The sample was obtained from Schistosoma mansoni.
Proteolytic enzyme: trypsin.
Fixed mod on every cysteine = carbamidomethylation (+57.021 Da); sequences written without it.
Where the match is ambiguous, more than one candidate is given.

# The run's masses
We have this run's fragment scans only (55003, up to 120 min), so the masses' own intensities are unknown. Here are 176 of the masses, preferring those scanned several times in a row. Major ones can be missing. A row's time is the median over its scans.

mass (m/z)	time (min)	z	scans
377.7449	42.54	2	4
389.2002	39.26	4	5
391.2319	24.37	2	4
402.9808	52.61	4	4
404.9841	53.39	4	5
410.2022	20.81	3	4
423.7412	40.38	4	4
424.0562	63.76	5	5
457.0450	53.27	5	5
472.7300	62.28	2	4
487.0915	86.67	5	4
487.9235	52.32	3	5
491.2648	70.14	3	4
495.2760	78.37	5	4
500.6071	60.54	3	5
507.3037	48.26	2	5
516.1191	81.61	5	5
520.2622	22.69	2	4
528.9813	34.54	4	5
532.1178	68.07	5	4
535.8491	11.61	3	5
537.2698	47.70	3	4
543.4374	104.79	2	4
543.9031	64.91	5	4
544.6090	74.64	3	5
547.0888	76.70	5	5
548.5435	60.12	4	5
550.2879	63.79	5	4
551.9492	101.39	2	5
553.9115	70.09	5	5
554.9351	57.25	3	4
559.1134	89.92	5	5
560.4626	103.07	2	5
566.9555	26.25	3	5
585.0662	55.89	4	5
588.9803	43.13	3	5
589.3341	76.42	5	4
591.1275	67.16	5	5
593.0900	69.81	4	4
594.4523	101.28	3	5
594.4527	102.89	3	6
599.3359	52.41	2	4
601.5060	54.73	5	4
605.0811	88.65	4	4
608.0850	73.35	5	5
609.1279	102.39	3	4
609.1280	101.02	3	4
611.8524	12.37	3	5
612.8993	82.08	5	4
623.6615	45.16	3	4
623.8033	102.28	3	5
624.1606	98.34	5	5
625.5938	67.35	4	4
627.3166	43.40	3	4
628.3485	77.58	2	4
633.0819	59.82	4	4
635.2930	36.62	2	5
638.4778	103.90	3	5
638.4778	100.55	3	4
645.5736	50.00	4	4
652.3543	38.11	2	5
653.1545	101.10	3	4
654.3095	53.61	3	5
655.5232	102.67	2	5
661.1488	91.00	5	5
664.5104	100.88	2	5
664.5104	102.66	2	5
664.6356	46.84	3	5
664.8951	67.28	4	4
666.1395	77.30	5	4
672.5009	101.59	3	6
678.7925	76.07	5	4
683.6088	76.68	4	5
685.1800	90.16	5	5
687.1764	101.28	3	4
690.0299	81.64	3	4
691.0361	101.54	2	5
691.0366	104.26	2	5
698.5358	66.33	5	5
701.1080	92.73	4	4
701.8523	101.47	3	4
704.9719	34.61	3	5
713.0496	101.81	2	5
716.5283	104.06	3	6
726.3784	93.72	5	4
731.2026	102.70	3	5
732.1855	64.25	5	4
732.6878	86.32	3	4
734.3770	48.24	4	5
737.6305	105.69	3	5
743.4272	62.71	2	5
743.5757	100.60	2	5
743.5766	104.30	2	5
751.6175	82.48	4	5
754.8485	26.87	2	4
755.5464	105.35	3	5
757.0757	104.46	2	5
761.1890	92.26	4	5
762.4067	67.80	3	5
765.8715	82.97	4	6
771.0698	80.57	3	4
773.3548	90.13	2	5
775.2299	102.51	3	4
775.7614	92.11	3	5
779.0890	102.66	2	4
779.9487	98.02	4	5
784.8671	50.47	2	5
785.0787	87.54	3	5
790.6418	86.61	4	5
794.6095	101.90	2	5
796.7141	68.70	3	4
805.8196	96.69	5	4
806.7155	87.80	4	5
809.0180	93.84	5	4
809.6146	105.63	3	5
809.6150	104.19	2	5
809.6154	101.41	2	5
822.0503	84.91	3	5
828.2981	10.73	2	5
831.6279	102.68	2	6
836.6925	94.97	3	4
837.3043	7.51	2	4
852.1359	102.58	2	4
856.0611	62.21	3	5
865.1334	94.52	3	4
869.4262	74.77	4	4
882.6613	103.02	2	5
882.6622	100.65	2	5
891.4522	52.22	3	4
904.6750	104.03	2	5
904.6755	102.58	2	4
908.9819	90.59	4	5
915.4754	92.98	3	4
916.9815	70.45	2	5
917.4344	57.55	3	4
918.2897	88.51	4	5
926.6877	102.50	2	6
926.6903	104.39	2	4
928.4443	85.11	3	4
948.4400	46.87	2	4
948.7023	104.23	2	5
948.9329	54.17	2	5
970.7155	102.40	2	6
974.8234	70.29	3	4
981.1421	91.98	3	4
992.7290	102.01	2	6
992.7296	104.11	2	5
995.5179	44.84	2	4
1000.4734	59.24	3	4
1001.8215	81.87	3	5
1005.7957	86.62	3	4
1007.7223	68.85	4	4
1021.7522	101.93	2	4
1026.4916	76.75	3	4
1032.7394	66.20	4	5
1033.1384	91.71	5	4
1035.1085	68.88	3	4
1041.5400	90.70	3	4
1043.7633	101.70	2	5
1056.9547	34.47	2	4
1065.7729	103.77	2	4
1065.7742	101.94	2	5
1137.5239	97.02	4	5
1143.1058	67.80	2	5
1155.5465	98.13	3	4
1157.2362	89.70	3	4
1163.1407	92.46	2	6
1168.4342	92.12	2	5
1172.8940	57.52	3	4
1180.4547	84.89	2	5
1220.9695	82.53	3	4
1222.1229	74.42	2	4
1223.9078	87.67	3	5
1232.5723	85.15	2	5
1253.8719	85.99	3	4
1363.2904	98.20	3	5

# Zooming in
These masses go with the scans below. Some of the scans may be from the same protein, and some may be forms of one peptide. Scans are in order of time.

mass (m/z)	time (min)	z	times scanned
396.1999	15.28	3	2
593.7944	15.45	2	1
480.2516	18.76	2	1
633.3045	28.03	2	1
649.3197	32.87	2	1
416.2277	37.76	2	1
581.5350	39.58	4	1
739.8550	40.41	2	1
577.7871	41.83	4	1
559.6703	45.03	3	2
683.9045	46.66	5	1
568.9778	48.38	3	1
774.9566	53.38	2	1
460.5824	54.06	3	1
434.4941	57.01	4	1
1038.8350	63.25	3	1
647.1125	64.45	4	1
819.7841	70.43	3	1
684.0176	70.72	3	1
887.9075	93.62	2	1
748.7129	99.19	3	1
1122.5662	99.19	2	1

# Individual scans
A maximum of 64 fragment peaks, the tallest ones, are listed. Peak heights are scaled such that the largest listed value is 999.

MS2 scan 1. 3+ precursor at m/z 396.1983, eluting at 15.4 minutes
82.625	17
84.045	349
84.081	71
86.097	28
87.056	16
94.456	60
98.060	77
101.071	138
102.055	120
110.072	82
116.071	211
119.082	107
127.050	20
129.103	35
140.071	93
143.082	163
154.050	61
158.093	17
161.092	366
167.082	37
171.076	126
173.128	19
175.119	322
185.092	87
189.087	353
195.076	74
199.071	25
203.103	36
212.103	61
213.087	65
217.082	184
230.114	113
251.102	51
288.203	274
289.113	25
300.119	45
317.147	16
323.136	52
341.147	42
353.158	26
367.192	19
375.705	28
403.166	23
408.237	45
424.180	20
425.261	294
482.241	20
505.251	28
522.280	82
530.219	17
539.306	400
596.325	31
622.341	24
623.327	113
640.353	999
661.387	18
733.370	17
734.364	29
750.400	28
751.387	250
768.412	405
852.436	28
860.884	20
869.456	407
First choice: TSETQTNHLR, confident
Fragment matches: y1 +R (175.119), y2 +L (288.203), y3 +H (425.261), y4 +N (539.306), y5 +T (640.353), y6 +Q (768.412), y7 +T (869.456), b2 +TS (189.087), y1-NH3 (158.093), y3-NH3 (408.237), y4-NH3 (522.280), y5-H2O (622.341), y5-NH3 (623.327), y6-H2O (750.400), y6-NH3 (751.387), y6-H2O^2+ (375.705), y7-NH3 (852.436), b2-H2O (171.076), b3-H2O (300.119), a2 (161.092), internal SE-H2O (199.071), internal TQ-H2O (212.103), internal SE (217.082), internal TQ (230.114), internal TNH (353.158), immonium E-H2O (84.045), immonium L/I (86.097), immonium N (87.056), immonium Q (101.071), immonium E (102.055), immonium H (110.072)

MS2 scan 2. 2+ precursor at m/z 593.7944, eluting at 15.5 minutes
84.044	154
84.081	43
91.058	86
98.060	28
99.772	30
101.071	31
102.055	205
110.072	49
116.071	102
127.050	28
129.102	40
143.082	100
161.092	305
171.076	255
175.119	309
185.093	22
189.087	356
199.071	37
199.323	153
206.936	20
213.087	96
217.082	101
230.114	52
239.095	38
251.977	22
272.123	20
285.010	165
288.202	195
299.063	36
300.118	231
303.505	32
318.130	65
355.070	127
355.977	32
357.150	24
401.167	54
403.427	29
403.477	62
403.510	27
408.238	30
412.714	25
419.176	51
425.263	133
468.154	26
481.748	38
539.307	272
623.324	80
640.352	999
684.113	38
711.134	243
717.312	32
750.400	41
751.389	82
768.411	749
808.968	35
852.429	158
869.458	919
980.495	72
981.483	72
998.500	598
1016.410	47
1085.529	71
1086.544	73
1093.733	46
Same neutral mass as scan 1, in a different charge state and at about the same time. Shared peaks include scan 1's b2, y1, y2, y3, y4, y5, y6 and y7.
First choice: TSETQTNHLR, confident
Fragment matches: y1 +R (175.119), y2 +L (288.202), y3 +H (425.263), y4 +N (539.307), y5 +T (640.352), y6 +Q (768.411), y7 +T (869.458), y8 +E (998.500), y9 +S (1085.529), b2 +TS (189.087), b3 +E (318.130), b4 +T (419.176), y3-NH3 (408.238), y5-NH3 (623.324), y6-H2O (750.400), y6-NH3 (751.389), y7-NH3 (852.429), y8-H2O (980.495), y8-NH3 (981.483), b2-H2O (171.076), b3-H2O (300.118), b4-H2O (401.167), a2 (161.092), internal SE-H2O (199.071), internal SE (217.082), internal TQ (230.114), immonium E-H2O (84.044), immonium Q (101.071), immonium E (102.055), immonium H (110.072)

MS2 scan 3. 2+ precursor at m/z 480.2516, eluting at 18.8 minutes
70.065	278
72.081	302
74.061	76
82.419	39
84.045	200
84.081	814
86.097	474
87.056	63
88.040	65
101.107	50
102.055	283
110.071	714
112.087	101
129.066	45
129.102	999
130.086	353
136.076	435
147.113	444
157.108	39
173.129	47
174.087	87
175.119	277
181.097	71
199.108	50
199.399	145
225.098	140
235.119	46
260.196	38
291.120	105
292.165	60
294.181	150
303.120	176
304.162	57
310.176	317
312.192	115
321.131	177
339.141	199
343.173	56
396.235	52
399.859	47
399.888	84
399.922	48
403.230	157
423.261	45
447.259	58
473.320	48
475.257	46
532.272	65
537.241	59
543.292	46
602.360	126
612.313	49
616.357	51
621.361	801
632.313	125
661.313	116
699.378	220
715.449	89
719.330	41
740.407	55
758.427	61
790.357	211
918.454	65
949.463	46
First choice: NSHPTIYK, confident
Fragment matches: y1 +K (147.113), y2 +Y (310.176), y3 +I (423.261), y5 +PT (621.361), y6 +H (758.427), b3 +NSH (339.141), b5 +PT (537.241), y1-H2O (129.102), y1-NH3 (130.086), y2-H2O (292.165), y6-H2O (740.407), b3-H2O (321.131), b6-H2O (632.313), a1 (87.056), a2 (174.087), internal PT-H2O (181.097), internal PT (199.108), internal SH (225.098), internal HP (235.119), internal PTI-H2O (294.181), internal PTI (312.192), internal PTIY (475.257), immonium P (70.065), immonium T (74.061), immonium K-NH3 (84.081), immonium L/I (86.097), immonium K (101.107), immonium H (110.071), immonium Y (136.076)

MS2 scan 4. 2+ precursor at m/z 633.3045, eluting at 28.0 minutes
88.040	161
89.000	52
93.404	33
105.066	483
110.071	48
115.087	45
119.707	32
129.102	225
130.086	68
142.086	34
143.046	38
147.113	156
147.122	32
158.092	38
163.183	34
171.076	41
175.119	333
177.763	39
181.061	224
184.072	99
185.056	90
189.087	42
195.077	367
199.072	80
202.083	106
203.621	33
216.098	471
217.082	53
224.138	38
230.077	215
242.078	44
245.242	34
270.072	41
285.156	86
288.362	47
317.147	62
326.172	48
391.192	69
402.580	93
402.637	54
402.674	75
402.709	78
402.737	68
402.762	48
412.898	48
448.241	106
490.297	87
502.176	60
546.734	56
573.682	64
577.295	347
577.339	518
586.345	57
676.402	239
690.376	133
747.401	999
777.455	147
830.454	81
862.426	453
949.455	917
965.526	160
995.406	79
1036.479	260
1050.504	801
First choice: SQTSN[+0.9840]GLSVTDR, confident
Fragment matches: y1 +R (175.119), y3 +TD (391.192), y5 +SV (577.295), y6 +L (690.376), y7 +G (747.401), y8 +N[+0.9840] (862.426), y9 +S (949.455), y10 +T (1050.504), b2 +SQ (216.098), b3 +T (317.147), y1-NH3 (158.092), b2-NH3 (199.072), b5-NH3 (502.176), internal TS-H2O (171.076), internal TS (189.087), internal TD (217.082), immonium D (88.040)

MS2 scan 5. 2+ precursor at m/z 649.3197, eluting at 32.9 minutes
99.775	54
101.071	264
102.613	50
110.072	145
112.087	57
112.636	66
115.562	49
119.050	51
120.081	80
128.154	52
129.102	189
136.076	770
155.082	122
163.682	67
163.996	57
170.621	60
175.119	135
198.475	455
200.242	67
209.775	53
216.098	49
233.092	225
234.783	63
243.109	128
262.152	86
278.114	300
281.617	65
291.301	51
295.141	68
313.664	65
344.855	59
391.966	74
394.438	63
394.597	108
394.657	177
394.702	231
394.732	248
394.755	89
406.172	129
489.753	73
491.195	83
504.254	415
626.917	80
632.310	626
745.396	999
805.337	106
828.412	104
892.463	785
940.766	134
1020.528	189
First choice: YNQFLQNQSR, confident
Fragment matches: y1 +R (175.119), y2 +S (262.152), y4 +NQ (504.254), y5 +Q (632.310), y6 +L (745.396), y7 +F (892.463), y8 +Q (1020.528), b2 +YN (278.114), b3 +Q (406.172), internal QS (216.098), internal NQ (243.109), immonium Q (101.071), immonium R-NH3 (112.087), immonium F (120.081), immonium Y (136.076)

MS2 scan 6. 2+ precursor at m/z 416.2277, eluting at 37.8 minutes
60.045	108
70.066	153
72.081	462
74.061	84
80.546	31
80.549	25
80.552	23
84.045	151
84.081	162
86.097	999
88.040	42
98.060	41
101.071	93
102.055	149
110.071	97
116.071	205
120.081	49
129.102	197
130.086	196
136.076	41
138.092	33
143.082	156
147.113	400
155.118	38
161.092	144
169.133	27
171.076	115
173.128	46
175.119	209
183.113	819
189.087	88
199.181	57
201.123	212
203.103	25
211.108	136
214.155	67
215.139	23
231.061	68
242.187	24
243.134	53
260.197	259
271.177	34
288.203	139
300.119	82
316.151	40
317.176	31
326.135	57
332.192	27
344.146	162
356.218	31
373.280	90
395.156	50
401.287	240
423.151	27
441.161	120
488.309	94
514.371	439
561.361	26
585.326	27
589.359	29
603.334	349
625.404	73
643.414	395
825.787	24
First choice: EVDDILK, confident
Fragment matches: y1 +K (147.113), y2 +L (260.197), y3 +I (373.280), y4 +D (488.309), y5 +D (603.334), b3 +EVD (344.146), y1-H2O (129.102), y1-NH3 (130.086), y2-H2O (242.187), y5-H2O (585.326), b2-H2O (211.108), b3-H2O (326.135), b4-H2O (441.161), a1 (102.055), a2 (201.123), a3 (316.151), internal DD (231.061), immonium V (72.081), immonium E-H2O (84.045), immonium K-NH3 (84.081), immonium L/I (86.097), immonium D (88.040)

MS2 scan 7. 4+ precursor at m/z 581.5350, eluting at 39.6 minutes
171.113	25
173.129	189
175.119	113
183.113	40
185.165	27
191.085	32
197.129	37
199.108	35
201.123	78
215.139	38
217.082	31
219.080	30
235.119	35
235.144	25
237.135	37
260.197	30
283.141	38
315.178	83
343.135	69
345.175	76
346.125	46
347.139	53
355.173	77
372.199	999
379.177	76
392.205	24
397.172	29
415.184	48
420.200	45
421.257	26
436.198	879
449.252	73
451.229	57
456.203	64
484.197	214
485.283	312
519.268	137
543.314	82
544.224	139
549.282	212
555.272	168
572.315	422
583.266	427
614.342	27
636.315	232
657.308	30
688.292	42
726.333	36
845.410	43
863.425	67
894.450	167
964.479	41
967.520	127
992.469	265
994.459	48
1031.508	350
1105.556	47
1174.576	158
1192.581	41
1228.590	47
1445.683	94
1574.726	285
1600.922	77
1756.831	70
First choice: M[+15.9949]AQHVPTLHPTSEELSIGGM[+15.9949]R, confident
Fragment matches: y1 +R (175.119), y3 +GM[+15.9949] (379.177), y4 +G (436.198), y5 +I (549.282), y6 +S (636.315), b2 +M[+15.9949]A (219.080), b3 +Q (347.139), b4 +H (484.197), b5 +V (583.266), b8 +PTL (894.450), b9 +H (1031.508), b13 (1445.683), b14 +E (1574.726), y3-CH4SO (315.178), y4-CH4SO (372.199), y5-CH4SO (485.283), y6-CH4SO (572.315), b3-CH4SO (283.141), b4-CH4SO (420.200), b5-CH4SO (519.268), b16-H2O (1756.831), a2 (191.085), a4 (456.203), a5 (555.272), internal IG (171.113), internal LS-CO (173.129), internal LS-H2O (183.113), internal VP (197.129), internal PT (199.108), internal LS (201.123), internal TL (215.139), internal SE (217.082), internal HP (235.119), internal HV (237.135), internal SEE (346.125), internal PTSE (415.184), internal PTLH (449.252), internal PTSEE (544.224), internal PTSEEL (657.308)

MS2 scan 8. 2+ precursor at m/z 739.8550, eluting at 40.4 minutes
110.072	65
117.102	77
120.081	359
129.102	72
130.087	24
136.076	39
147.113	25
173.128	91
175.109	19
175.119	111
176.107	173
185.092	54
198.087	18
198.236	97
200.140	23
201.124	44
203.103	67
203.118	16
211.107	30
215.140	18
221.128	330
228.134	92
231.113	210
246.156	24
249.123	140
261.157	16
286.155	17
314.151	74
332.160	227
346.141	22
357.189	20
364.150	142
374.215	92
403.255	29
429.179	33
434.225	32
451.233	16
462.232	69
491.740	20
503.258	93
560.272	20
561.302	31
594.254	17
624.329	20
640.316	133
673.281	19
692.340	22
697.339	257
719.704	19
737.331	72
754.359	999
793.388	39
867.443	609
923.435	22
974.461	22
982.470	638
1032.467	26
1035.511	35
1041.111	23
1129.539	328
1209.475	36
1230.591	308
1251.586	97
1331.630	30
First choice: FTTFDLGGHEQAR, confident
Fragment matches: y1 +R (175.119), y2 +A (246.156), y3 +Q (374.215), y4 +E (503.258), y5 +H (640.316), y6 +G (697.339), y7 +G (754.359), y8 +L (867.443), y8^2+ (434.225), y9 +D (982.470), y9^2+ (491.740), y10 +F (1129.539), y11 +T (1230.591), y12 +T (1331.630), b2 +FT (249.123), y3-NH3 (357.189), y7-NH3 (737.331), b2-H2O (231.113), b3-H2O (332.160), b5-H2O (594.254), a2 (221.128), internal TT-CO (175.109), internal TT-H2O (185.092), internal TT (203.103), internal LGG (228.134), internal TFD-H2O (346.141), internal TFD (364.150), immonium H (110.072), immonium F (120.081)

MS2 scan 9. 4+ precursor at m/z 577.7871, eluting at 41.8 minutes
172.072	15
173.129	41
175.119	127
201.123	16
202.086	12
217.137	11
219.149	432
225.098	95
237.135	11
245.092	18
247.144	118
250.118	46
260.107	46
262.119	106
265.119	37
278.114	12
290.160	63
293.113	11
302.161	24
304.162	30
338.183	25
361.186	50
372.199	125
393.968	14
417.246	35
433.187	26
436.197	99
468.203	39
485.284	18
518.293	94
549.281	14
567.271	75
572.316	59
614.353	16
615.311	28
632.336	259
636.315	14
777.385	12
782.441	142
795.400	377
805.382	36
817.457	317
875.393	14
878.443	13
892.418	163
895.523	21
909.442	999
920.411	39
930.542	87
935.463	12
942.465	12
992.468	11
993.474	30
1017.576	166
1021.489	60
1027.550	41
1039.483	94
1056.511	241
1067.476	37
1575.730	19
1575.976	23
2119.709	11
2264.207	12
First choice: MAQHVPTLHPTSEELSIGGM[+15.9949]R selected as M+1, fairly confident
Fragment matches: y1 +R (175.119), y4 +GGM[+15.9949] (436.197), y5 +I (549.281), y6 +S (636.315), b4 (468.203), b5 +V (567.271), y4-CH4SO (372.199), y5-CH4SO (485.284), y6-CH4SO (572.316)

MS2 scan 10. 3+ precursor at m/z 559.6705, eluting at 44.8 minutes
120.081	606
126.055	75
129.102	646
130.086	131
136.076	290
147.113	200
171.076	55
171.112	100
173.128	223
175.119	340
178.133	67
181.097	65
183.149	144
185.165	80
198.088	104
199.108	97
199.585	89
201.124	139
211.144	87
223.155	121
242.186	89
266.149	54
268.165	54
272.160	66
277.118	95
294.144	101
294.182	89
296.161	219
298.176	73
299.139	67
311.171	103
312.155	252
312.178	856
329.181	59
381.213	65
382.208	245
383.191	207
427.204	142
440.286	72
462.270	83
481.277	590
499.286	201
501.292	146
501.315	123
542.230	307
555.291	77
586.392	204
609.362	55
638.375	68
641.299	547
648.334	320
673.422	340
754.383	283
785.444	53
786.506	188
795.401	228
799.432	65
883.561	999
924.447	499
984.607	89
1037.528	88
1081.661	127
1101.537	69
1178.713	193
First choice: QSIAVPPTPLSPTLKK, confident
Fragment matches: y1 +K (147.113), y5 (586.392), y6 +S (673.422), y7 +L (786.506), y8 +P (883.561), y9 +T (984.607), y10 +P (1081.661), y11 +P (1178.713), b3 +QSI (329.181), b5 +AV (499.286), y1-H2O (129.102), y1-NH3 (130.086), b2-H2O (198.088), b3-H2O (311.171), b3-NH3 (312.155), b4-H2O (382.208), b4-NH3 (383.191), b5-H2O (481.277), internal AVP (268.165), internal SIA (272.160), internal VPP (294.182), internal PPT (296.161), internal PLS (298.176), internal PTLK (440.286), internal PLSPTL (609.362)
Apparently also in the isolation window: HLYYSNDFHINVR, 3+, precursor 559.94. Ions: y1 (175.119), y4 (501.315), y5 (638.375), y6 (785.444), y9 (1101.537)

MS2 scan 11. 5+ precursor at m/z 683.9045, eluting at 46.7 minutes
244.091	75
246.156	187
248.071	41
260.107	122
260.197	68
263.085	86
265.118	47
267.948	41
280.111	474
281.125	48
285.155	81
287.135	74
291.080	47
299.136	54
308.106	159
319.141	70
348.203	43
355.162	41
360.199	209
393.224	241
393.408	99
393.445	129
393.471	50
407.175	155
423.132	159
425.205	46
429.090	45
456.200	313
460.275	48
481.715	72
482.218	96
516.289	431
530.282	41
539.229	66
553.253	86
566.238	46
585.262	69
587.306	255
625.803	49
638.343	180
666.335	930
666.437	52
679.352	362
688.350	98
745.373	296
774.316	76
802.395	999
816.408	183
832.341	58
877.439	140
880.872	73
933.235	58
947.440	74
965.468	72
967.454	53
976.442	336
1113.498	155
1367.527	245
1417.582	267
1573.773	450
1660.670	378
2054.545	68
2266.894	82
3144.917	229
First choice: NGFHPIPNSTNAVCFVNEGSCHCHYGVGQR, fairly confident
Fragment matches: y3 +GQR (360.199), y5 +GV (516.289), y6 +Y (679.352), y7 +H (816.408), y8 +C (976.442), y9 +H (1113.498), y12 +GSC (1417.582), y14 +NE (1660.670), b3 +NGF (319.141), b4 +H (456.200), b5 +P (553.253), b6 +I (666.335), b8 +PN (877.439), b12^2+ (625.803), b7-H2O (745.373), b9-NH3 (947.440), a6 (638.343), internal NE (244.091), internal SC (248.071), internal VC (260.107), internal CF-CO (280.111), internal PNS-H2O (281.125), internal NAV (285.155), internal TNA (287.135), internal PNS (299.136), internal CF (308.106), internal HPI (348.203), internal VCF (407.175), internal PNSTNA (585.262)

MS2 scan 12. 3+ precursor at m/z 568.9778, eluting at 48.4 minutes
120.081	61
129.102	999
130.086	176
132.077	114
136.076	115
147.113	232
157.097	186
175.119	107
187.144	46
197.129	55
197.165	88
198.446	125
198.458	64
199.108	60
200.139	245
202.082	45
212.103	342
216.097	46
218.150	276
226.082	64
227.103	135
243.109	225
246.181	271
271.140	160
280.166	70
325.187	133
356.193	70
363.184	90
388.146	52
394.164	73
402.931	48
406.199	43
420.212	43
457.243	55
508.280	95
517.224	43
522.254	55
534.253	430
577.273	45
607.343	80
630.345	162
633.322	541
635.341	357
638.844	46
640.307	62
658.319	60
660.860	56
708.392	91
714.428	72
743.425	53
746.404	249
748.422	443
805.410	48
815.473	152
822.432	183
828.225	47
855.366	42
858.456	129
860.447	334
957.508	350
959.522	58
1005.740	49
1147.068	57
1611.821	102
First choice: KTEYLLPNIVNSDAK, confident
Fragment matches: y1 +K (147.113), y2 +A (218.150), y4 +SD (420.212), y5 +N (534.253), y6 +V (633.322), y7 +I (746.404), y8 +N (860.447), y9 +P (957.508), b4 (522.254), b5 +L (635.341), b6 +L (748.422), b8 +PN (959.522), y1-H2O (129.102), y1-NH3 (130.086), y2-H2O (200.139), y5-NH3 (517.224), a5 (607.343), internal LPN (325.187), internal NSDA (388.146), internal TEY (394.164), internal EYL (406.199), immonium Y (136.076)

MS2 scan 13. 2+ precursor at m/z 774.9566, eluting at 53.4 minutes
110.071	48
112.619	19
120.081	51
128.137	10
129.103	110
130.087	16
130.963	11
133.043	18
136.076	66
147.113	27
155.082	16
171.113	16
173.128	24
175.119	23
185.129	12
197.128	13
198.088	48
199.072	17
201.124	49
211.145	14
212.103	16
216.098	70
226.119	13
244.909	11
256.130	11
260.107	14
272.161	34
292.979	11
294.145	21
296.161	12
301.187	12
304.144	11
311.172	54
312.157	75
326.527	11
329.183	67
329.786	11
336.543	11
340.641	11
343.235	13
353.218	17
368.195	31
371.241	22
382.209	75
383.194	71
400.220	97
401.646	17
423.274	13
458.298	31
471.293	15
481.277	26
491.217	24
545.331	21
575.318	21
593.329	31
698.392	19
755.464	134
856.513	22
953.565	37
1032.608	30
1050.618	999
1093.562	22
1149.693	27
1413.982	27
Compared with scan 10, the neutral mass is about 128.09 Da lighter. Recurring here: scan 10's b3 and y1. Shifted by that mass: scan 10's y5 to 458.298 (y4 here), y6 to 545.331 (y5 here), y8 to 755.464 (y7 here), y9 to 856.513 (y8 here), y10 to 953.565 (y9 here).
First choice: QSIAVPPTPLSPTLK, confident
Fragment matches: y1 +K (147.113), y4 +PTL (458.298), y5 +S (545.331), y7 +PL (755.464), y8 +T (856.513), y9 +P (953.565), y10 +P (1050.618), y11 +V (1149.693), b2 +QS (216.098), b3 +I (329.183), b4 +A (400.220), y1-H2O (129.103), y1-NH3 (130.087), y3-H2O (343.235), y10-H2O (1032.608), b2-H2O (198.088), b2-NH3 (199.072), b3-H2O (311.172), b3-NH3 (312.157), b4-H2O (382.209), b4-NH3 (383.194), b5-H2O (481.277), a3 (301.187), internal AV (171.113), internal SI-CO (173.128), internal IA (185.129), internal VP (197.128), internal SI (201.124), internal PL (211.145), internal SIA (272.161), internal PPT (296.161), internal PPTPLS (593.329)

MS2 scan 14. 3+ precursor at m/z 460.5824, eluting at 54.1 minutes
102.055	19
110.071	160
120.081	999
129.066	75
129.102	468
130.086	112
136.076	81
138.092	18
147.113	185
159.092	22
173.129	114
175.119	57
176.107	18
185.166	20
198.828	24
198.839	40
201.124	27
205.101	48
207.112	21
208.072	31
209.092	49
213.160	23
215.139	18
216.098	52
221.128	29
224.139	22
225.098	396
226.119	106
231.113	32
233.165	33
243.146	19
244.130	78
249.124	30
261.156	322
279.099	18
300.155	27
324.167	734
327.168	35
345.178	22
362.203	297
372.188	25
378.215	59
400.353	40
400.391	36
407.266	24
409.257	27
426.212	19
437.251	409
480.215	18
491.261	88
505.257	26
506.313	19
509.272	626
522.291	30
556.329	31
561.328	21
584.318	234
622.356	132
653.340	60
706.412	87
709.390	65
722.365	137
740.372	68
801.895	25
First choice: SHVLFSSIFTNK, confident
Fragment matches: y1 +K (147.113), y2 +N (261.156), y3 +T (362.203), y4 +F (509.272), y5 +I (622.356), y6 +S (709.390), b2 +SH (225.098), b3 +V (324.167), b4 +L (437.251), b5 +F (584.318), y1-H2O (129.102), y1-NH3 (130.086), y2-H2O (243.146), y2-NH3 (244.130), y3-NH3 (345.178), y4-H2O (491.261), b6-H2O (653.340), b7-H2O (740.372), a4 (409.257), internal SI-CO (173.129), internal VL-CO (185.166), internal SI (201.124), internal VL (213.160), internal TN (216.098), internal FT-CO (221.128), internal FT-H2O (231.113), internal FT (249.124), immonium H (110.071), immonium F (120.081)

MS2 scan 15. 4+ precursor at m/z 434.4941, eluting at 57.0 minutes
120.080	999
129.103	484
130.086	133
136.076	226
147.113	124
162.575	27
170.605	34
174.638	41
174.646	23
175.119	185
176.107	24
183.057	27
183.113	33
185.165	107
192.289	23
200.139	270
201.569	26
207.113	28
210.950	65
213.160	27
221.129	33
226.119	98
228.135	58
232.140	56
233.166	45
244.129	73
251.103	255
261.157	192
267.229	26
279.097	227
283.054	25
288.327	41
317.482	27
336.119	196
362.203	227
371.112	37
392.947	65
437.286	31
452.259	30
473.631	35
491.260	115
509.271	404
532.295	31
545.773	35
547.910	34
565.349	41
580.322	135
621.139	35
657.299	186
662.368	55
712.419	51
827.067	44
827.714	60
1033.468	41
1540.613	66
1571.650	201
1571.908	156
Against scan 14, the neutral mass is about 355.22 Da heavier. The peaks in common include that scan's y1, y2, y3 and y4. Moved by the same mass: scan 14's b2 to 580.322 (b5 here).
First choice: NLKSHVLFSSIFTNK, fairly confident
Fragment matches: y1 +K (147.113), y2 +N (261.157), y3 +T (362.203), y4 +F (509.271), b2 +NL (228.135), b5 +KSH (580.322), y1-H2O (129.103), y1-NH3 (130.086), y2-NH3 (244.129), y4-H2O (491.260), b6-NH3 (662.368), a2 (200.139), internal VL-CO (185.165), internal VL (213.160), internal KSHV (452.259), immonium F (120.080)

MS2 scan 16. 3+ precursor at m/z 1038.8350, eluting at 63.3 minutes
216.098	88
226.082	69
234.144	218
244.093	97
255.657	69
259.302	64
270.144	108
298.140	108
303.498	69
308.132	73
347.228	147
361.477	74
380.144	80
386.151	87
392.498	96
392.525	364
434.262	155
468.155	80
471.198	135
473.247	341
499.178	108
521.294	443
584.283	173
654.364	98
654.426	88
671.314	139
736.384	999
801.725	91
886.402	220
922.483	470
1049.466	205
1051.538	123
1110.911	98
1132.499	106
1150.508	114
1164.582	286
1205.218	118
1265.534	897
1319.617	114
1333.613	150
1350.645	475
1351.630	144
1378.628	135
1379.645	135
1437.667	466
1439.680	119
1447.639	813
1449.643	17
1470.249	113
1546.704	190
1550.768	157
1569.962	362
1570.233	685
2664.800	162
First choice: DFAHISNTYTDLSVLSGENQSVSQSSLSK, confident
Fragment matches: y2 +SK (234.144), y3 +L (347.228), y4 +S (434.262), y5 +S (521.294), y7 +SQ (736.384), y9 +SV (922.483), y11 +NQ (1164.582), y13 +GE (1350.645), y14 +S (1437.667), y15 +L (1550.768), b4 (471.198), b5 +I (584.283), b6 +S (671.314), b8 +NT (886.402), b9 +Y (1049.466), b10 +T (1150.508), b11 +D (1265.534), b12 +L (1378.628), y13-NH3 (1333.613), b10-H2O (1132.499), b13-H2O (1447.639), b14-H2O (1546.704), internal NT (216.098), internal EN-H2O (226.082), internal EN (244.093), internal YTD (380.144)

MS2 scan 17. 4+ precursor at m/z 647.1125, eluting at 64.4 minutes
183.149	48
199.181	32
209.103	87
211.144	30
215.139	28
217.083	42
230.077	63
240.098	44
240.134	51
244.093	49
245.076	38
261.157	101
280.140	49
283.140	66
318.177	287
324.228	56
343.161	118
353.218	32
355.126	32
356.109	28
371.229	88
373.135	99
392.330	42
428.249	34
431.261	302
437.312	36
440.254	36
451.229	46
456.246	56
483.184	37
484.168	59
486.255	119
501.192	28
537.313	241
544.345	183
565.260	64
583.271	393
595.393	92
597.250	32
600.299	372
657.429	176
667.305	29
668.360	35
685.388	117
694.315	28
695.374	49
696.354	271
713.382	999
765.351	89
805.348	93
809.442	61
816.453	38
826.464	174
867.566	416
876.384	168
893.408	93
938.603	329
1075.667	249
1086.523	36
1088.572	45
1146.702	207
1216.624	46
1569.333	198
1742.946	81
First choice: KELDNLLQDEQIAHAPILILGNK, confident
Fragment matches: y2 +NK (261.157), y3 +G (318.177), y4 +L (431.261), y5 +I (544.345), y6 +L (657.429), y8 +PI (867.566), y9 +A (938.603), y10 +H (1075.667), y11 +A (1146.702), y15^2+ (816.453), b3 +KEL (371.229), b4 +D (486.255), b5 +N (600.299), b6 +L (713.382), b7 +L (826.464), y16-NH3 (1742.946), b2-H2O (240.134), b3-H2O (353.218), b5-NH3 (583.271), b6-H2O (695.374), b6-NH3 (696.354), b7-NH3 (809.442), a6 (685.388), internal PI-CO (183.149), internal AH (209.103), internal PI (211.144), internal DE-CO (217.083), internal DN (230.077), internal QD (244.093), internal DE (245.076), internal AHA (280.140), internal PIL (324.228), internal LDN (343.161), internal QDE-H2O (355.126), internal QDE (373.135), internal PILI (437.312), internal LDNL (456.246), internal QDEQ (501.192)

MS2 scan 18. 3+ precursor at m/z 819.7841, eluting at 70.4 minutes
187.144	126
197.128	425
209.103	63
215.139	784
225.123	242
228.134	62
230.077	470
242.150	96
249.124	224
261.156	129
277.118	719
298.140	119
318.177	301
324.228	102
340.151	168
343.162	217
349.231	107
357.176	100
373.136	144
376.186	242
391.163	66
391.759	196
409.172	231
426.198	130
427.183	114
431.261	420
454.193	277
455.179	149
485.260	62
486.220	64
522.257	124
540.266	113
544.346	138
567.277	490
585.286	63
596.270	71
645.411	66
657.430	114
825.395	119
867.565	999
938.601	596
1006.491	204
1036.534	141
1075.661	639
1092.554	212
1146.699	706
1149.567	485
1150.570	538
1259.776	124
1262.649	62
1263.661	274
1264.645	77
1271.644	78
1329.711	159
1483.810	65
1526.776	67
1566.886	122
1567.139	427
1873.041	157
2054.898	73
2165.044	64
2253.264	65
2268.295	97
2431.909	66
Relative to scan 17, this peptide measures about 128.09 Da lighter. Recurring here: scan 17's y3, y4, y5, y6, y8, y9, y10 and y11. Moved by the same mass: that scan's b6 to 585.286 (b5 here).
First choice: ELDNLLQDEQIAHAPILILGNK, confident
Fragment matches: y2 +NK (261.156), y3 +G (318.177), y4 +L (431.261), y5 +I (544.346), y6 +L (657.430), y8 +PI (867.565), y9 +A (938.601), y10 +H (1075.661), y11 +A (1146.699), y12 +I (1259.776), y17 (1873.041), b5 (585.286), b2-H2O (225.123), b3-H2O (340.151), b4-H2O (454.193), b4-NH3 (455.179), b5-H2O (567.277), a2 (215.139), internal AH (209.103), internal NL (228.134), internal DN (230.077), internal LQ (242.150), internal PIL (324.228), internal LDN (343.162), internal LQD (357.176), internal QDE (373.136), internal LQDE (486.220)
Apparently also in the isolation window: FEVLGGPICLETFR, 2+, precursor 819.42. Ions: b2 (277.118), b3 (376.186), y6 (825.395), y9 (1092.554), y10 (1149.567), y11 (1262.649)

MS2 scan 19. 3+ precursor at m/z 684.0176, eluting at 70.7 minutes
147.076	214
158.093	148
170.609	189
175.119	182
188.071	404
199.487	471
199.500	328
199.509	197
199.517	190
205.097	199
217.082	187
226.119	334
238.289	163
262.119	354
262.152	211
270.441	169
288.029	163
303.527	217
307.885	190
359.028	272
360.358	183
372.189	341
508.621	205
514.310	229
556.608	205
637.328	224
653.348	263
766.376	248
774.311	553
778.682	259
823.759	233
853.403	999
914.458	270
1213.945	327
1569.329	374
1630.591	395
First choice: LLSEIDDQLAVSEFVESR, fairly confident
Fragment matches: y1 +R (175.119), y2 +S (262.152), y5 +FVE (637.328), y6 +E (766.376), y7 +S (853.403), b8 (914.458), y1-NH3 (158.093), b6-H2O (653.348)

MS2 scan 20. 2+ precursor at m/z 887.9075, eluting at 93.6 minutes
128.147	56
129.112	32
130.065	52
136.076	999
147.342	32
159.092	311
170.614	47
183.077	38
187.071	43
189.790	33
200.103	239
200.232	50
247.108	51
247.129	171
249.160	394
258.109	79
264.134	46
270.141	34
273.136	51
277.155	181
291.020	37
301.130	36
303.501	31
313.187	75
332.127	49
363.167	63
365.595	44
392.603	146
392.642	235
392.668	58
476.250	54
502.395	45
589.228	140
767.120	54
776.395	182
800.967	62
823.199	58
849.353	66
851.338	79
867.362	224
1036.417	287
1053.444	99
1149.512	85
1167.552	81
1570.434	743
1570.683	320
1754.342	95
First choice: QGYGEAFNWLAQYLD, tentative
Fragment matches: y2 +LD (247.129), b8 (867.362), b9 +W (1053.444), b3-NH3 (332.127), b6-NH3 (589.228), b8-H2O (849.353), b9-NH3 (1036.417), b10-NH3 (1149.512), internal GEA (258.109), internal LAQ (313.187), internal AQY (363.167), internal LAQY (476.250), immonium Y (136.076), immonium W (159.092)

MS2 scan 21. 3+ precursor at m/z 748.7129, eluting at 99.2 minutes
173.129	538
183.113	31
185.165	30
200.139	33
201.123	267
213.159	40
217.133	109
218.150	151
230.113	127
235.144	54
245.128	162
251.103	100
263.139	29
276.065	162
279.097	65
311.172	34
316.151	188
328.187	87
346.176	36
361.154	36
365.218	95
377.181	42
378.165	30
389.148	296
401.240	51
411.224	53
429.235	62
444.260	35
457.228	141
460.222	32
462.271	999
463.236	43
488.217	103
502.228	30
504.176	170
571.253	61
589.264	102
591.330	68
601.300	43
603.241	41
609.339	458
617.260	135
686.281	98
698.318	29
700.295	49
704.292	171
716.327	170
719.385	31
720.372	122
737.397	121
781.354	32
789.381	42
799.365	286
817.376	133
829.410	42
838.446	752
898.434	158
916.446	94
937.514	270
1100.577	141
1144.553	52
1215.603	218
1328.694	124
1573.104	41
First choice: TVDICDLVLDYVTQFPFAK, confident
Fragment matches: y2 +AK (218.150), y3 +F (365.218), y3^2+ (183.113), y4 +P (462.271), y5 +F (609.339), y6 +Q (737.397), y7 +T (838.446), y8 +V (937.514), y9 +Y (1100.577), y10 +D (1215.603), y11 +L (1328.694), b2 +TV (201.123), b3 +D (316.151), b4 +I (429.235), b5 +C (589.264), b6 +D (704.292), b7 +L (817.376), b8 +V (916.446), b10 +LD (1144.553), y2-H2O (200.139), y4-H2O (444.260), y6-NH3 (720.372), b4-H2O (411.224), b5-H2O (571.253), b6-H2O (686.281), b7-H2O (799.365), b8-H2O (898.434), a2 (173.129), a4 (401.240), a7 (789.381), internal LV-CO (185.165), internal LV (213.159), internal FP-CO (217.133), internal TQ (230.113), internal YV-CO (235.144), internal FP (245.128), internal DY-CO (251.103), internal YV (263.139), internal CD (276.065), internal DY (279.097), internal VDI (328.187), internal TQF (377.181), internal DYV (378.165), internal DIC (389.148), internal FPFA (463.236), internal VDIC (488.217), internal DICD (504.176)

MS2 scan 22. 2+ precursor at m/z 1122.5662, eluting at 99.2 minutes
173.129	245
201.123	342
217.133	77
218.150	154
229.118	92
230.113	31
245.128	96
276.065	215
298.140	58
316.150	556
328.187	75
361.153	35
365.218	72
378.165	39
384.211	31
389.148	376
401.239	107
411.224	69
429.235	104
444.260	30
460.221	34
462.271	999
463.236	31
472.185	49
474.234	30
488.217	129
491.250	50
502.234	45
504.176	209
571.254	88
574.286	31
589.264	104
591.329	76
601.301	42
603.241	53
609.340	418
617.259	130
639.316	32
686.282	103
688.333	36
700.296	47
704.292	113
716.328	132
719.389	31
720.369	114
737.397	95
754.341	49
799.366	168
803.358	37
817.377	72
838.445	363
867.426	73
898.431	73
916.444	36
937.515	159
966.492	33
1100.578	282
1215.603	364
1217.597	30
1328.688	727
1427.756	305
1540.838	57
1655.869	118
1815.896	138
Same neutral mass as scan 21, at another charge and at about the same time. The peaks in common include scan 21's y4, y5, y6, y7, y8, y9, y10 and y11.
First choice: TVDICDLVLDYVTQFPFAK, confident
Fragment matches: y2 +AK (218.150), y3 +F (365.218), y4 +P (462.271), y5 +F (609.340), y6 +Q (737.397), y7 +T (838.445), y8 +V (937.515), y9 +Y (1100.578), y10 +D (1215.603), y11 +L (1328.688), y12 +V (1427.756), y13 +L (1540.838), y14 +D (1655.869), y15 +C (1815.896), b2 +TV (201.123), b3 +D (316.150), b4 +I (429.235), b5 +C (589.264), b6 +D (704.292), b7 +L (817.377), b8 +V (916.444), y4-H2O (444.260), y6-NH3 (720.369), b3-H2O (298.140), b4-H2O (411.224), b5-H2O (571.254), b6-H2O (686.282), b7-H2O (799.366), b8-H2O (898.431), a2 (173.129), a4 (401.239), internal FP-CO (217.133), internal DI (229.118), internal TQ (230.113), internal FP (245.128), internal CD (276.065), internal VDI (328.187), internal DYV (378.165), internal DIC (389.148), internal FPFA (463.236), internal TQFP (474.234), internal VDIC (488.217), internal VLDY (491.250), internal ICDL (502.234), internal DICD (504.176)

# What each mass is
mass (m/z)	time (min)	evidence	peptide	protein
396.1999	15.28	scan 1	TSETQTNHLR	Uncharacterized protein (A0A5K4FAK2)
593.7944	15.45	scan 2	TSETQTNHLR	Uncharacterized protein (A0A5K4FAK2)
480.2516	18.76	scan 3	NSHPTIYK	Smp_204880 (G4M032)
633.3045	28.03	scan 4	SQTSN[+0.9840]GLSVTDR	Uncharacterized protein (G4M005)
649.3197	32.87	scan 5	YNQFLQNQSR	Putative hypoxia associated factor (A0A3Q0KU25)
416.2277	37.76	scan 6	EVDDILK	Uncharacterized protein (G4M005)
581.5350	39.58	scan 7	M[+15.9949]AQHVPTLHPTSEELSIGGM[+15.9949]R	small monomeric GTPase (G4V709)
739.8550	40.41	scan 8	FTTFDLGGHEQAR	small monomeric GTPase (G4V709)
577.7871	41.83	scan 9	MAQHVPTLHPTSEELSIGGM[+15.9949]R selected as M+1	small monomeric GTPase (G4V709)
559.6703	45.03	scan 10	QSIAVPPTPLSPTLKK	Uncharacterized protein (A0A5K4FAK2)
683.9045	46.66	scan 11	NGFHPIPNSTNAVCFVNEGSCHCHYGVGQR	Uncharacterized protein (A0A5K4FAK2)
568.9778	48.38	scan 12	KTEYLLPNIVNSDAK	Uncharacterized protein (A0A5K4FAK2)
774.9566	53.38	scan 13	QSIAVPPTPLSPTLK	Uncharacterized protein (A0A5K4FAK2)
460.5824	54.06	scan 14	SHVLFSSIFTNK	Uncharacterized protein (A0A5K4FAK2)
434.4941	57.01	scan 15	NLKSHVLFSSIFTNK	Uncharacterized protein (A0A5K4FAK2)
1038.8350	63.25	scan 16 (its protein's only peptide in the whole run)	DFAHISNTYTDLSVLSGENQSVSQSSLSK	Putative ribonuclease p/mrp subunit (A0A3Q0KDT8) (rests on one peptide)
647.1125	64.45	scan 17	KELDNLLQDEQIAHAPILILGNK	small monomeric GTPase (G4V709)
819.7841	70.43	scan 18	ELDNLLQDEQIAHAPILILGNK	small monomeric GTPase (G4V709)
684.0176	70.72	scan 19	LLSEIDDQLAVSEFVESR	Putative hypoxia associated factor (A0A3Q0KU25)
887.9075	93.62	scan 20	QGYGEAFNWLAQYLD (uncertain)	small monomeric GTPase (G4V709), if the peptide is right
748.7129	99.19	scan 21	TVDICDLVLDYVTQFPFAK	Uncharacterized protein (A0A5K4FAK2)
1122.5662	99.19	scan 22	TVDICDLVLDYVTQFPFAK	Uncharacterized protein (A0A5K4FAK2)

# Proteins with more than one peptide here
- Scans 1, 2, 10, 11, 12, 13, 14, 15, 21 and 22: 8 peptides of Uncharacterized protein (A0A5K4FAK2). These scans cover residues 40-58, 85-140 and 268-297 of its 305 residues.
- Scans 4 and 6: 2 peptides of Uncharacterized protein (G4M005). These scans cover residues 19-25 and 70-81 of its 129 residues.
- Scans 5 and 19: 2 peptides of Putative hypoxia associated factor (A0A3Q0KU25). These scans cover residues 161-178 and 509-518 of its 796 residues.
- Scans 7, 8, 9, 17 and 18: 4 peptides of small monomeric GTPase (G4V709). These scans cover residues 50-83 and 113-135 of its 199 residues. Scan 20 may belong here too.